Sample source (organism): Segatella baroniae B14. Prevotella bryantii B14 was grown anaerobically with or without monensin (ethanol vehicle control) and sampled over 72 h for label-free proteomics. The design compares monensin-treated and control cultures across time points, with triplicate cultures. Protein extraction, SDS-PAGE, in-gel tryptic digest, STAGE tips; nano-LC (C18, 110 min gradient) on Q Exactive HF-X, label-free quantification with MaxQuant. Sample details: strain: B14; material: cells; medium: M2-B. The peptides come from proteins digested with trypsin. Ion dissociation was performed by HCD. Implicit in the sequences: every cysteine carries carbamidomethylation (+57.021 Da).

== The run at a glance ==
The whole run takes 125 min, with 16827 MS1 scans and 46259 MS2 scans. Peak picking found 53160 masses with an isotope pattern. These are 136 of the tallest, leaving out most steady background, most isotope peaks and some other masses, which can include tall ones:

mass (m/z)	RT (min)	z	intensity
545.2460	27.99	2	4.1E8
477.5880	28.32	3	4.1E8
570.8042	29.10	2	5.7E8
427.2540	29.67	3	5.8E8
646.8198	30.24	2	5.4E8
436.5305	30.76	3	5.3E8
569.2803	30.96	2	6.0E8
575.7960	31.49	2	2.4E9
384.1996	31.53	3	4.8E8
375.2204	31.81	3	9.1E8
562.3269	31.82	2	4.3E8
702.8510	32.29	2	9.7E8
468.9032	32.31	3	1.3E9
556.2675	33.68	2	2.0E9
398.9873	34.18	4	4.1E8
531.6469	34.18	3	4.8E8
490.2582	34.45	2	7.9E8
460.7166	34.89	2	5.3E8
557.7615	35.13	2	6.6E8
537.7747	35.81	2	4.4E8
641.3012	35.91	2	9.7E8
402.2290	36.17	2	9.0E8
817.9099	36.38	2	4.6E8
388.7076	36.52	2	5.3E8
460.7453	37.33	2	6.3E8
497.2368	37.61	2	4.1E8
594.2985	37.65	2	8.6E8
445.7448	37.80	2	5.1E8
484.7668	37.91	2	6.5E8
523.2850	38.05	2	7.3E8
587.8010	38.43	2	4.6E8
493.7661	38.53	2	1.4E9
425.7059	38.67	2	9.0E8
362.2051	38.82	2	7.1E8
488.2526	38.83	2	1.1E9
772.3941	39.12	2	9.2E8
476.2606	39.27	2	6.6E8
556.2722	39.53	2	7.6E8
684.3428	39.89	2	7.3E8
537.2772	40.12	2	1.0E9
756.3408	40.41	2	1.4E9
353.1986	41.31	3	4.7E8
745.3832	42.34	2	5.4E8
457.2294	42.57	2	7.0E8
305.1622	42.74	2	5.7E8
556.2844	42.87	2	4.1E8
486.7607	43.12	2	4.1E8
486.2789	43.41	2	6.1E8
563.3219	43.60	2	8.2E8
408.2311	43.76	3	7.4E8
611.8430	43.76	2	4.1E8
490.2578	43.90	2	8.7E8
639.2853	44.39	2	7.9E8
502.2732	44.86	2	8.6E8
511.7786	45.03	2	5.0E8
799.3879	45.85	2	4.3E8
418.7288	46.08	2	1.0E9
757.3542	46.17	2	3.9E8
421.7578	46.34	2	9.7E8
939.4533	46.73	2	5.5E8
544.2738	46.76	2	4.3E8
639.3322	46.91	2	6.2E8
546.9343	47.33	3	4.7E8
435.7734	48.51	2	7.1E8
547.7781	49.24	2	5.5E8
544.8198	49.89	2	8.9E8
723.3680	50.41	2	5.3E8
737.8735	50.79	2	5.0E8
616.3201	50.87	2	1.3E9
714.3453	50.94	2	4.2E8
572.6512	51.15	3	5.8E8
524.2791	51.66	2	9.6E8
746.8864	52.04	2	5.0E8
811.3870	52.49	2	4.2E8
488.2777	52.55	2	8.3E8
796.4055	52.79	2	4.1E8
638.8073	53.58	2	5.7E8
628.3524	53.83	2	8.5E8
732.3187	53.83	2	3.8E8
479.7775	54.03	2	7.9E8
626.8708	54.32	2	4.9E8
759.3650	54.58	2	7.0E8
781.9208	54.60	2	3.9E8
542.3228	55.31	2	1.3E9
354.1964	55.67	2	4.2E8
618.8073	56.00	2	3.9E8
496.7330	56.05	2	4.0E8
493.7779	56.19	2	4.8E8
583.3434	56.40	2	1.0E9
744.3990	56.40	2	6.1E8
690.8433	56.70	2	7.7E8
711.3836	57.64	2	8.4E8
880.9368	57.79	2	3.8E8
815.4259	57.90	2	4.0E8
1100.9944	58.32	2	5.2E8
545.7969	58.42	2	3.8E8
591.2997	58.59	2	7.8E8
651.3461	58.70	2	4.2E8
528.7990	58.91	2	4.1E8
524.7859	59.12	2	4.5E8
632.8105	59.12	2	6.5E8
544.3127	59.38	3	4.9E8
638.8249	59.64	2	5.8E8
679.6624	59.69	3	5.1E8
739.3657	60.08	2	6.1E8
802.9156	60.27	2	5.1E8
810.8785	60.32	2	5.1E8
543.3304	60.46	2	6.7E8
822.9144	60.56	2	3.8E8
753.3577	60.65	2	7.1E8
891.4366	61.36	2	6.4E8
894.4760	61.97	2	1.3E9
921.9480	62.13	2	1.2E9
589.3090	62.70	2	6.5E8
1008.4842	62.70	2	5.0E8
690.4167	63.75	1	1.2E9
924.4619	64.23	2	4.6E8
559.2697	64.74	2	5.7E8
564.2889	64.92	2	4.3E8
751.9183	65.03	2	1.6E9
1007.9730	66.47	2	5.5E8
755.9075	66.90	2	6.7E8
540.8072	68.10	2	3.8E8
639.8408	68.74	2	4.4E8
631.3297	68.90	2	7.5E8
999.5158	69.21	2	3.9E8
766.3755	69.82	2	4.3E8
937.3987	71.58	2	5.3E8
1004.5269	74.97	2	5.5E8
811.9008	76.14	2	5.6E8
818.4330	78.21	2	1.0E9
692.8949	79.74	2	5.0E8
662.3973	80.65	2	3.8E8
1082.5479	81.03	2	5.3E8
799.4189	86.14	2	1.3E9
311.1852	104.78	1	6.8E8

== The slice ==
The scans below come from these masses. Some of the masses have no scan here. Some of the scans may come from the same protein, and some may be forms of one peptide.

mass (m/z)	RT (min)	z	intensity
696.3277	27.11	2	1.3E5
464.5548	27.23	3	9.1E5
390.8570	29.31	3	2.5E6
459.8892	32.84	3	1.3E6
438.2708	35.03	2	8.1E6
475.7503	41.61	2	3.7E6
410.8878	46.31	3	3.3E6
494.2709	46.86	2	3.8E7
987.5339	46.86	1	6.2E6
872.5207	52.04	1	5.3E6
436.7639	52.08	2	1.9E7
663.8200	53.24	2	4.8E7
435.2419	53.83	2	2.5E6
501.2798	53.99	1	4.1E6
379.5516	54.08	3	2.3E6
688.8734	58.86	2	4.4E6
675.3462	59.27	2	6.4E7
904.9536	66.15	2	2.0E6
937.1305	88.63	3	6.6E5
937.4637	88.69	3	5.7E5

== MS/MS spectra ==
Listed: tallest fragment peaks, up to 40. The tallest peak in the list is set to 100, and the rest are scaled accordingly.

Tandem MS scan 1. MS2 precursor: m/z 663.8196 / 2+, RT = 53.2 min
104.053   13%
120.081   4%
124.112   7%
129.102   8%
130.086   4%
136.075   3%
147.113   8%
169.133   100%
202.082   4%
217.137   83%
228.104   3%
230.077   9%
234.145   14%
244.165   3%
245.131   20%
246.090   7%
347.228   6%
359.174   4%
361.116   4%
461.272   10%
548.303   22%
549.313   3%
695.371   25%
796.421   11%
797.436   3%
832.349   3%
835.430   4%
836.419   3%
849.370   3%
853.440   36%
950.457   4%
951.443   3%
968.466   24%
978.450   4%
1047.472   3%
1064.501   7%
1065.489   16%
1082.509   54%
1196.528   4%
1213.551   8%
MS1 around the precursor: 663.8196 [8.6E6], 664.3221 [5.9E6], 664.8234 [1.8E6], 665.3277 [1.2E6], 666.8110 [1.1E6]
Identified fragments:
147.11	y1
234.15	y2
347.23	y3
461.27	y4
548.30	y5
695.37	y6
796.42	y7
853.44	y8
968.47	y9
1082.51	y10
1213.55	y11
245.13	b2
359.17	b3
129.10	y1-H2O
130.09	y1-NH3
835.43	y8-H2O
836.42	y8-NH3
950.46	y9-H2O
951.44	y9-NH3
1064.50	y10-H2O
1065.49	y10-NH3
1196.53	y11-NH3
217.14	a2
202.08	int SN
230.08	int ND
246.09	int MN
361.12	int MND
104.05	immonium M
120.08	immonium F
Top candidate: LMNDGTFSNLSK (very strong)

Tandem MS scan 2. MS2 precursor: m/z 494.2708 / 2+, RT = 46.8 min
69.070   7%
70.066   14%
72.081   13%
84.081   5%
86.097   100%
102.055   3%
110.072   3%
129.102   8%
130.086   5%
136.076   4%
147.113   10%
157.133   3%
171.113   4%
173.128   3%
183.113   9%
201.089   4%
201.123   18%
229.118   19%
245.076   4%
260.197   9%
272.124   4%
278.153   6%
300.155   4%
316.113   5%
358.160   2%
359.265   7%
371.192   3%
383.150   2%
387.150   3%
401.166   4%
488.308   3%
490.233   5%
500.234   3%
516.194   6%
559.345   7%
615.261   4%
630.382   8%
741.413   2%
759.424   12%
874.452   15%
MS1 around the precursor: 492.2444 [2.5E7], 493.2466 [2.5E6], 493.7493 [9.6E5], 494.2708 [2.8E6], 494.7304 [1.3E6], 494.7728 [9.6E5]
Identified fragments:
147.11	y1
260.20	y2
359.27	y3
488.31	y4
559.35	y5
630.38	y6
759.42	y7
874.45	y8
229.12	b2
358.16	b3
500.23	b5
129.10	y1-H2O
130.09	y1-NH3
741.41	y7-H2O
201.12	a2
245.08	int DE
272.12	int EAA
300.16	int AEV
316.11	int DEA
371.19	int AAEV
387.15	int DEAA
401.17	int EAAE
72.08	immonium V
84.08	immonium K-NH3
86.10	immonium L/I
102.06	immonium E
Top candidate: IDEAAEVLK (very strong)

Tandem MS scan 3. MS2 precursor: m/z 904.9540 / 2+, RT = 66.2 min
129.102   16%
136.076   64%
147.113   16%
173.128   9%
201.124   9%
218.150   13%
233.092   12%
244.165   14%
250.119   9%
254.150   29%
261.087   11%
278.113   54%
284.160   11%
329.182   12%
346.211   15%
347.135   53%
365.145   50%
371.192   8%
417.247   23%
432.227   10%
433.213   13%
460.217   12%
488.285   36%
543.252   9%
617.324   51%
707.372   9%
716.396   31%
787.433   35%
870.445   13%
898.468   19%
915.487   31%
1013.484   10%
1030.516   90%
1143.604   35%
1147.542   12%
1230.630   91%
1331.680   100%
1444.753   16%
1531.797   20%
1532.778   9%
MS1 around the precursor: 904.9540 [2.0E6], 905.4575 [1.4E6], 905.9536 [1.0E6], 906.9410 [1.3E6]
Identified fragments:
147.11	y1
218.15	y2
346.21	y3
417.25	y4
488.29	y5
617.32	y6
716.40	y7
787.43	y8
915.49	y9
1030.52	y10
1143.60	y11
1230.63	y12
1331.68	y13
1444.75	y14
1531.80	y15
278.11	b2
365.15	b3
129.10	y1-H2O
201.12	y2-NH3
329.18	y3-NH3
898.47	y9-NH3
1013.48	y10-NH3
261.09	b2-NH3
347.14	b3-H2O
460.22	b4-H2O
250.12	a2
371.19	int AVEA
136.08	immonium Y
Top candidate: YNSLTSLDQAVEAAQAK (very strong)

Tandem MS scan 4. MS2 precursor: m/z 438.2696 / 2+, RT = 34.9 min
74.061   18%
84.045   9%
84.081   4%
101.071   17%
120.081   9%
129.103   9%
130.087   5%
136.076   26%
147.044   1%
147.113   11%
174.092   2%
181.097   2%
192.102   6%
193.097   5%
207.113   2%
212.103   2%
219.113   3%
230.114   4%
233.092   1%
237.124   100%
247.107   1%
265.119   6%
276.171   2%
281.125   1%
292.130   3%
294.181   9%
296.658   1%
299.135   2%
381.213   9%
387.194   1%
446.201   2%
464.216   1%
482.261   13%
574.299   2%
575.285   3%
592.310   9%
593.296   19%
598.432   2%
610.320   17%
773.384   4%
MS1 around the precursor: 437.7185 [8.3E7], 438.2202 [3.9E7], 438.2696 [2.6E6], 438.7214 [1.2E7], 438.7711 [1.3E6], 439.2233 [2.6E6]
Identified fragments:
147.11	y1
598.43	y5
129.10	y1-H2O
130.09	y1-NH3
84.08	immonium K-NH3
136.08	immonium Y
Top candidate: YNPILKK (strong)
Another precursor seems to contribute: TYQTSFK (2+, m/z 437.72): b2 265.12, y2 294.18, y3 381.21, y4 482.26, y5 610.32, y6 773.38

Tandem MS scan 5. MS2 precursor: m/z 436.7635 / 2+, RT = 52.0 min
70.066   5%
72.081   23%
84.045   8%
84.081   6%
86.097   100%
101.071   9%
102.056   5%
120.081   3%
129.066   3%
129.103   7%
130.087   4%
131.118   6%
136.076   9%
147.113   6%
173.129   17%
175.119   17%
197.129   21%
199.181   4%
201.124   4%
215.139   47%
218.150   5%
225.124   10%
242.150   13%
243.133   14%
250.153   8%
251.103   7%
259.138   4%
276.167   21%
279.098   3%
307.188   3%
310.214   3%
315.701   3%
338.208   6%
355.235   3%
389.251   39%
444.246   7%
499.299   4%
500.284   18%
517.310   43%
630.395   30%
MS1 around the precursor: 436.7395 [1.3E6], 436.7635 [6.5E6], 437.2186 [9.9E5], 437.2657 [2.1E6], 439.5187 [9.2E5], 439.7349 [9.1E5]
Identified fragments:
175.12	y1
276.17	y2
389.25	y3
517.31	y4
630.40	y5
315.70	y5^2
243.13	b2
259.14	y2-NH3
499.30	y4-H2O
500.28	y4-NH3
250.15	y4-H2O^2
307.19	y5-NH3^2
225.12	b2-H2O
338.21	b3-H2O
102.06	a1
215.14	a2
242.15	int LQ
355.24	int LLQ
84.05	immonium E-H2O
86.10	immonium L/I
101.07	immonium Q
Top candidate: ELLQITR (very strong)

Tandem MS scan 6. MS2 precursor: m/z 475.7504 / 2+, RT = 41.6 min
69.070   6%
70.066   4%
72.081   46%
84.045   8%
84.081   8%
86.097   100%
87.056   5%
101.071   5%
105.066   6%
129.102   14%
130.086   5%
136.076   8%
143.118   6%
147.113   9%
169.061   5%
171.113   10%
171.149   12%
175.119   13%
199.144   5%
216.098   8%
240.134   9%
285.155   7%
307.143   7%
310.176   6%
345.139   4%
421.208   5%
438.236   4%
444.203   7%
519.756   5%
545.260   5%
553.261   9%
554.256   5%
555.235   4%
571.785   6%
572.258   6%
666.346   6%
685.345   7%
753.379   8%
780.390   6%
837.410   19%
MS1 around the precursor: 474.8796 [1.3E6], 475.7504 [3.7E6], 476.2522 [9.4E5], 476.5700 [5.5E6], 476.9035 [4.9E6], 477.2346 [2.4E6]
Identified fragments:
147.11	y1
310.18	y2
438.24	y3
553.26	y4
666.35	y5
780.39	y6
837.41	y7
171.11	b2
285.16	b3
129.10	y1-H2O
130.09	y1-NH3
421.21	y3-NH3
143.12	a2
84.05	immonium Q-NH3
84.08	immonium K-NH3
86.10	immonium L/I
87.06	immonium N
101.07	immonium Q
136.08	immonium Y
Top candidate: IGNLDQYK (very strong)

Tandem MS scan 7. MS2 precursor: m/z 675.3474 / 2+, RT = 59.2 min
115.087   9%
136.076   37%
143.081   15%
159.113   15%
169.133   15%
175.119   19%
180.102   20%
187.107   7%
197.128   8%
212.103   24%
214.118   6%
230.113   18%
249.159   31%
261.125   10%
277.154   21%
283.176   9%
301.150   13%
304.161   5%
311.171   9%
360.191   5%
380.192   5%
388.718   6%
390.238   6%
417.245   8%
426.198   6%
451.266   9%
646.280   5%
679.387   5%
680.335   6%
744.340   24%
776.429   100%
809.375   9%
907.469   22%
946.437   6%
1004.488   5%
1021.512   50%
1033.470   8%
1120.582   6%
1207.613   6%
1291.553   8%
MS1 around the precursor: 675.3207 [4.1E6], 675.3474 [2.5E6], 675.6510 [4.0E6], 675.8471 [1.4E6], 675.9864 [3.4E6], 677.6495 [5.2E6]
Identified fragments:
175.12	y1
304.16	y2
417.25	y3
776.43	y6
388.72	y6^2
907.47	y7
1021.51	y8
1120.58	y9
1207.61	y10
143.08	b2
230.11	b3
1004.49	y8-NH3
212.10	b3-H2O
311.17	b4-H2O
426.20	b5-NH3
115.09	a2
159.11	int SV-CO
187.11	int SV
214.12	int VN
261.13	int PY
301.15	int SVN
360.19	int PYV
136.08	immonium Y
Top candidate: AASVNMPYVIER (very strong)
Another precursor seems to contribute: YLLM[Oxidation]PVEESHENDYIR (3+, m/z 675.32): b2 277.15, b3 390.24, y3 451.27, y5 680.34, y6 809.38, y7 946.44, y8 1033.47, y10 1291.55

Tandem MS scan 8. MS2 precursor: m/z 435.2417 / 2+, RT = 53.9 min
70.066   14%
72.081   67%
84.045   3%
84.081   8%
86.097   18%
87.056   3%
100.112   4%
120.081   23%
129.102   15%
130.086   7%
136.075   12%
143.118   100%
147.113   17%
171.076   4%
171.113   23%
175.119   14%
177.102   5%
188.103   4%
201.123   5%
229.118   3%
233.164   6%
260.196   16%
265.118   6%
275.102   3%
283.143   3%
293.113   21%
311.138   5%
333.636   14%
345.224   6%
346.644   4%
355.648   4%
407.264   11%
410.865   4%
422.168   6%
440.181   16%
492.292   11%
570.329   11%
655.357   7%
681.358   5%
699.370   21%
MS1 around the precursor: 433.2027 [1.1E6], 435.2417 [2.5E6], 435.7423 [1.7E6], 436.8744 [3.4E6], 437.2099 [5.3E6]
Identified fragments:
147.11	y1
260.20	y2
407.26	y3
570.33	y4
699.37	y5
171.11	b2
129.10	y1-H2O
130.09	y1-NH3
681.36	y5-H2O
143.12	a2
201.12	int VE-CO
229.12	int VE
265.12	int EY-CO
275.10	int EY-H2O
283.14	int YF-CO
293.11	int EY
311.14	int YF
422.17	int EYF-H2O
440.18	int EYF
72.08	immonium V
84.05	immonium E-H2O
84.08	immonium K-NH3
86.10	immonium L/I
120.08	immonium F
136.08	immonium Y
Top candidate: AVEYFIK (very strong)

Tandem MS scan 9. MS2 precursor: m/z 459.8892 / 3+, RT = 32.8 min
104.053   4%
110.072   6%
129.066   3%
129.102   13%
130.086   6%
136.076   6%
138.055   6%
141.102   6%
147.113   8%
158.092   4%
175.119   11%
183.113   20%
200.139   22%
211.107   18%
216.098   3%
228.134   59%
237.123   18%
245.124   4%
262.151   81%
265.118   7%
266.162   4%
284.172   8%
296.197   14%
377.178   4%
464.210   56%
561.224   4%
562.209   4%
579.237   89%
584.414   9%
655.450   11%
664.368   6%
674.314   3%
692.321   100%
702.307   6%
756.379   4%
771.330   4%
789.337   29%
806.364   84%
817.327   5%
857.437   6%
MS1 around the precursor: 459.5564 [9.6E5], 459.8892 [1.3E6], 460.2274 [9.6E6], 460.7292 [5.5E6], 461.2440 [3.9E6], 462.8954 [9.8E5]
Identified fragments:
147.11	y1
284.17	y2
857.44	y7
216.10	b2
129.10	y1-H2O
130.09	y1-NH3
266.16	y2-H2O
104.05	immonium M
110.07	immonium H
Top candidate: TNATMTEETIHK selected as M+2 (strong)

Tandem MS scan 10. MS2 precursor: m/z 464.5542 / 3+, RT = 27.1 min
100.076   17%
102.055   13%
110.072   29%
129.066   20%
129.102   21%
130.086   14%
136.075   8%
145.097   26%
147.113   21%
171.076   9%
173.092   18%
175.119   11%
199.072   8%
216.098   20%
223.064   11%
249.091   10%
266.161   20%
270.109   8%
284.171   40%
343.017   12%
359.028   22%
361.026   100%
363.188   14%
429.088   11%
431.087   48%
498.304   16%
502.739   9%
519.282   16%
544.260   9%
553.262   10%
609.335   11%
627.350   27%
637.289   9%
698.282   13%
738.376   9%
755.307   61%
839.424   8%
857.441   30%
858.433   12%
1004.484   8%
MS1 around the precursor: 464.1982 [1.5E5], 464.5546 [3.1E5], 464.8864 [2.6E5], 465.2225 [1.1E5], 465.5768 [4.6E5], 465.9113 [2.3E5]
Identified fragments:
147.11	y1
284.17	y2
498.30	y4
627.35	y5
857.44	y7
1004.48	y8
502.74	y8^2
553.26	y9^2
216.10	b2
129.10	y1-H2O
130.09	y1-NH3
266.16	y2-H2O
609.34	y5-H2O
738.38	y6-H2O
839.42	y7-H2O
544.26	y9-H2O^2
637.29	y11-NH3^2
199.07	b2-NH3
270.11	b3-NH3
102.06	immonium E
110.07	immonium H
Top candidate: TNATM[Oxidation]TEETIHK (very strong)

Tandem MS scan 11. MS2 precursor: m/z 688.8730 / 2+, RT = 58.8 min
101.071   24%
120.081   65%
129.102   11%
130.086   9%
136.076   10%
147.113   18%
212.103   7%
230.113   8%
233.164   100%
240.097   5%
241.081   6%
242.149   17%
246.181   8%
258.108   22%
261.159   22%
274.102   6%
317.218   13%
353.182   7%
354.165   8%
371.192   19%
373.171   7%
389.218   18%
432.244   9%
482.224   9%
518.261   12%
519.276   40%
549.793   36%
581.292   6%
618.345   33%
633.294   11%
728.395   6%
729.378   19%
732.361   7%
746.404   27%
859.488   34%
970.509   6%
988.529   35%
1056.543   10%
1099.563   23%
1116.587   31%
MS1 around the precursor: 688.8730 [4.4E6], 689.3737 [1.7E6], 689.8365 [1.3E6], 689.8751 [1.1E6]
Identified fragments:
147.11	y1
246.18	y2
317.22	y3
432.24	y4
519.28	y5
618.35	y6
746.40	y7
859.49	y8
988.53	y9
1116.59	y10
261.16	b2
389.22	b3
518.26	b4
129.10	y1-H2O
130.09	y1-NH3
728.40	y7-H2O
729.38	y7-NH3
1099.56	y10-NH3
549.79	y10-H2O^2
233.16	a2
230.11	int QE-CO
240.10	int QE-H2O
242.15	int IQ
258.11	int QE
274.10	int SDA
353.18	int IQE-H2O
371.19	int IQE
373.17	int VSDA
101.07	immonium Q
120.08	immonium F
Top candidate: FIQELQVSDAVK (very strong)

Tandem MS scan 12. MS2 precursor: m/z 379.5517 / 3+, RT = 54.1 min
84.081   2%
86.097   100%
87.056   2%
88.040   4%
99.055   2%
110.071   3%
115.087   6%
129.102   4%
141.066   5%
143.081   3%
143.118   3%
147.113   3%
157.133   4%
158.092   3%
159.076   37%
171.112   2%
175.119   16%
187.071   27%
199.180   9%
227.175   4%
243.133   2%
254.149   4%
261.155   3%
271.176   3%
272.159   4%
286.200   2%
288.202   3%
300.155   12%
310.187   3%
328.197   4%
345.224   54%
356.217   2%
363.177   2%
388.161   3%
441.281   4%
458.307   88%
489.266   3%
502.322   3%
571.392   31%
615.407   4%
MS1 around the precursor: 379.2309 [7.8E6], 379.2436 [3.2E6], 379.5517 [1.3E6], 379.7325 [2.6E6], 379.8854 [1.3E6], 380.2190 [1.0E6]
Identified fragments:
147.11	y1
261.16	y2
489.27	y4
129.10	y1-H2O
87.06	a1
84.08	immonium K-NH3
86.10	immonium L/I
88.04	immonium D
110.07	immonium H
Top candidate: NGIHIIDLNK (strong)
Another precursor seems to contribute: DAILGIR (2+, m/z 379.23): y1 175.12, b2 187.07, y2 288.20, b3 300.16, y3 345.22, y4 458.31, y5 571.39

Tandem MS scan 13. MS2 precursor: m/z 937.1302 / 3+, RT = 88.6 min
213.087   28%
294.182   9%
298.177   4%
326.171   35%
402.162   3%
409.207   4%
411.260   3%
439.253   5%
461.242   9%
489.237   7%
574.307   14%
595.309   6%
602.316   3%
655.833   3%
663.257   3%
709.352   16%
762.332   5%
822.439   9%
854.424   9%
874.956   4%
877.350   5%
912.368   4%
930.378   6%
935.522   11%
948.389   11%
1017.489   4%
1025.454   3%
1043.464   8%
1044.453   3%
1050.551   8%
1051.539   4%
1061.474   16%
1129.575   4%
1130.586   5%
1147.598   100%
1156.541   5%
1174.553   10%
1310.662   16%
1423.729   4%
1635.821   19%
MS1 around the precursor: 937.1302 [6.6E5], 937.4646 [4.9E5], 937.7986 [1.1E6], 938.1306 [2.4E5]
Identified fragments:
294.18	y2
409.21	y3
595.31	y5
709.35	y6
822.44	y7
935.52	y8
1050.55	y9
1147.60	y10
574.31	y10^2
1310.66	y11
655.83	y11^2
1423.73	y12
1635.82	y14
874.96	y15^2
663.26	b7
762.33	b8
877.35	b9
948.39	b10
1061.47	b11
1174.55	b12
1129.58	y10-H2O
1130.59	y10-NH3
402.16	b5-H2O
930.38	b10-H2O
1043.46	b11-H2O
1044.45	b11-NH3
1156.54	b12-H2O
213.09	int PD
326.17	int LPD
439.25	int ILPD
489.24	int PDLY
Top candidate: SSSSAQDVDAILPDLYPDLINSVDFK (very strong)

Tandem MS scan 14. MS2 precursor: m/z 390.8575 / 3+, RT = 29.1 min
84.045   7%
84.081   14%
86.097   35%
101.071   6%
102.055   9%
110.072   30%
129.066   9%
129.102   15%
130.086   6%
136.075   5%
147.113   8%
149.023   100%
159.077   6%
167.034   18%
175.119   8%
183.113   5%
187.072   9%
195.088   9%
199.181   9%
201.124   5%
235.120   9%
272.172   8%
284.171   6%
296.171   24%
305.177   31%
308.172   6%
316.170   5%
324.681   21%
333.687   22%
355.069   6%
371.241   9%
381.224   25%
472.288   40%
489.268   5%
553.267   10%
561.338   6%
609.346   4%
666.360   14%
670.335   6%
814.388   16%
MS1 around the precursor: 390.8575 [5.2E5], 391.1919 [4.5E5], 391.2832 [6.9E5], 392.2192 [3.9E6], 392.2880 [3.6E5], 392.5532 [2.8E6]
Identified fragments:
147.11	y1
284.17	y2
381.22	y3
670.34	y6
814.39	y8
129.07	b2
129.10	y1-H2O
130.09	y1-NH3
101.07	a2
84.05	immonium E-H2O
84.08	immonium K-NH3
102.06	immonium E
110.07	immonium H
Top candidate: AGEVGSSAMPHK (very strong)

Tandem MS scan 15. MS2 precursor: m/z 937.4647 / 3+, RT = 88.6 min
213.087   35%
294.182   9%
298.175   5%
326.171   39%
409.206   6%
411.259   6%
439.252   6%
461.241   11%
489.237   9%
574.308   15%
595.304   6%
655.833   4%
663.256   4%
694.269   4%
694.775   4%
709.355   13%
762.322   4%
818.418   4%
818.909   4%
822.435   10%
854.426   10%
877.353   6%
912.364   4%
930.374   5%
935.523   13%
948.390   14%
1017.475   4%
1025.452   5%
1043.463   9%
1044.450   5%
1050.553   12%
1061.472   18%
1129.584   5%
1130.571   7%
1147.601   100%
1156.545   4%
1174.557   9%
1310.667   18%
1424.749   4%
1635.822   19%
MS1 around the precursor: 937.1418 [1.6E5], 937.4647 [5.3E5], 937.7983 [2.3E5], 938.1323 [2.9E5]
Identified fragments:
294.18	y2
409.21	y3
595.30	y5
709.36	y6
822.44	y7
935.52	y8
1050.55	y9
1147.60	y10
574.31	y10^2
1310.67	y11
655.83	y11^2
1635.82	y14
818.42	y14^2
663.26	b7
762.32	b8
877.35	b9
948.39	b10
1061.47	b11
1174.56	b12
1129.58	y10-H2O
1130.57	y10-NH3
930.37	b10-H2O
1043.46	b11-H2O
1044.45	b11-NH3
1156.55	b12-H2O
213.09	int PD
326.17	int LPD
439.25	int ILPD
489.24	int PDLY
Top candidate: SSSSAQDVDAILPDLYPDLINSVDFK selected as M+1 (very strong)

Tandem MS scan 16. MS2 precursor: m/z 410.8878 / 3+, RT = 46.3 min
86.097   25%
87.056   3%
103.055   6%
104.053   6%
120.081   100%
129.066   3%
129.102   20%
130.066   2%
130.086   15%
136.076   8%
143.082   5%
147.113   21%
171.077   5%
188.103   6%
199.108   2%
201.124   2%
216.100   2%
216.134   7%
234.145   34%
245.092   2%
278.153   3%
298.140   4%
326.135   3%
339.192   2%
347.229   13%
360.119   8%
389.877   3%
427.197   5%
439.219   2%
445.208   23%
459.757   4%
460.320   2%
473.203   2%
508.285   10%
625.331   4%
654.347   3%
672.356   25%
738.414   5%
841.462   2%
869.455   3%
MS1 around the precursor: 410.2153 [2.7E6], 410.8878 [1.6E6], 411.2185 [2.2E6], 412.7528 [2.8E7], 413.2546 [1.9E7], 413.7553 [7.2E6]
Identified fragments:
147.11	y1
278.15	y2
459.76	y7^2
508.29	y8^2
339.19	y8^3
216.10	b2
129.10	y1-H2O
130.09	y1-NH3
87.06	a1
188.10	a2
625.33	int PERLE
738.41	int PERLEL
86.10	immonium L/I
104.05	immonium M
Top candidate: NTPERLELMK (strong)

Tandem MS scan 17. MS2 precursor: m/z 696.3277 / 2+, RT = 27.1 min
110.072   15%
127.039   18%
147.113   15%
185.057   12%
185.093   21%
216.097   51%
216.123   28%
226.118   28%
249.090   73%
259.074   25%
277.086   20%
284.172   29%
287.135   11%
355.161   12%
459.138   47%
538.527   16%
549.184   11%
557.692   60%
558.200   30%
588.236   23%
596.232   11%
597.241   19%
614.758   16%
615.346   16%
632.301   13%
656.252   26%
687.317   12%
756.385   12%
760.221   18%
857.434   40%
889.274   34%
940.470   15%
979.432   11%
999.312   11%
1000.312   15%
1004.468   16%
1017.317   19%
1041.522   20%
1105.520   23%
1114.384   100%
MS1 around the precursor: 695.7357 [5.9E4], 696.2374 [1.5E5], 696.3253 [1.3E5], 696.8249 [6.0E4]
Same neutral mass as scan 10, in a different charge state and at about the same time. Shared peaks include scan 10's b2, y1, y2, y7 and y8.
Identified fragments:
147.11	y1
284.17	y2
756.39	y6
857.43	y7
1004.47	y8
1105.52	y9
216.10	b2
287.14	b3
940.47	y8-CH4SO
1041.52	y9-CH4SO
614.76	b11-NH3^2
687.32	prec-H2O^2
110.07	immonium H
Top candidate: TNATM[Oxidation]TEETIHK (very strong)

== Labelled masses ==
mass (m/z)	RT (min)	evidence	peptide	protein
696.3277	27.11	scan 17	TNATM[Oxidation]TEETIHK	purB
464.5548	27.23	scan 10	TNATM[Oxidation]TEETIHK	purB
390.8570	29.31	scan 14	AGEVGSSAMPHK	purB
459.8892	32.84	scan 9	TNATMTEETIHK selected as M+2	purB
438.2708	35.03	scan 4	YNPILKK	rpmG
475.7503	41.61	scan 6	IGNLDQYK	purB
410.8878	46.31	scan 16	NTPERLELMK	rpmG
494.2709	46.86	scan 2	IDEAAEVLK	rpsB
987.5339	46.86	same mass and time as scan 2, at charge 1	IDEAAEVLK	rpsB
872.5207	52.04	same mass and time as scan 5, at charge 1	ELLQITR	rpsB
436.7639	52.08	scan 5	ELLQITR	rpsB
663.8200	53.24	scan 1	LMNDGTFSNLSK	rpsB
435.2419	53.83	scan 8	AVEYFIK	purB
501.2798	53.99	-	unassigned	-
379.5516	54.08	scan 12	NGIHIIDLNK	rpsB
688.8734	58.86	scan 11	FIQELQVSDAVK	purB
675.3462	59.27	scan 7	AASVNMPYVIER	rpsB
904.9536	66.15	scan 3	YNSLTSLDQAVEAAQAK	Chain length determinant protein family (D8DUM0)
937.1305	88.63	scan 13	SSSSAQDVDAILPDLYPDLINSVDFK	Chain length determinant protein family (D8DUM0)
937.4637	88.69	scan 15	SSSSAQDVDAILPDLYPDLINSVDFK selected as M+1	Chain length determinant protein family (D8DUM0)

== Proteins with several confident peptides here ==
- Scans 1, 2, 5, 7 and 12: 5 peptides of Small ribosomal subunit protein uS2 (rpsB, D8DTE4, Segatella baroniae). These scans cover residues 36-45, 50-58, 84-95, 120-131 and 133-139 of its 193 residues.
- Scans 3, 13 and 15: 2 peptides of Chain length determinant protein family (PBR_2419, D8DUM0, Segatella baroniae). These scans cover residues 92-117 and 286-302 of its 360 residues.
- Scans 4 and 16: 2 peptides of Large ribosomal subunit protein bL33 (rpmG, D8DXW9, Segatella baroniae). These scans cover residues 38-54 of its 62 residues.
- Scans 6, 8, 9, 10, 11, 14 and 17: 5 peptides of Adenylosuccinate lyase (purB, D8DZV1, Segatella baroniae). These scans cover residues 94-100, 106-113, 290-301 and 411-434 of its 448 residues.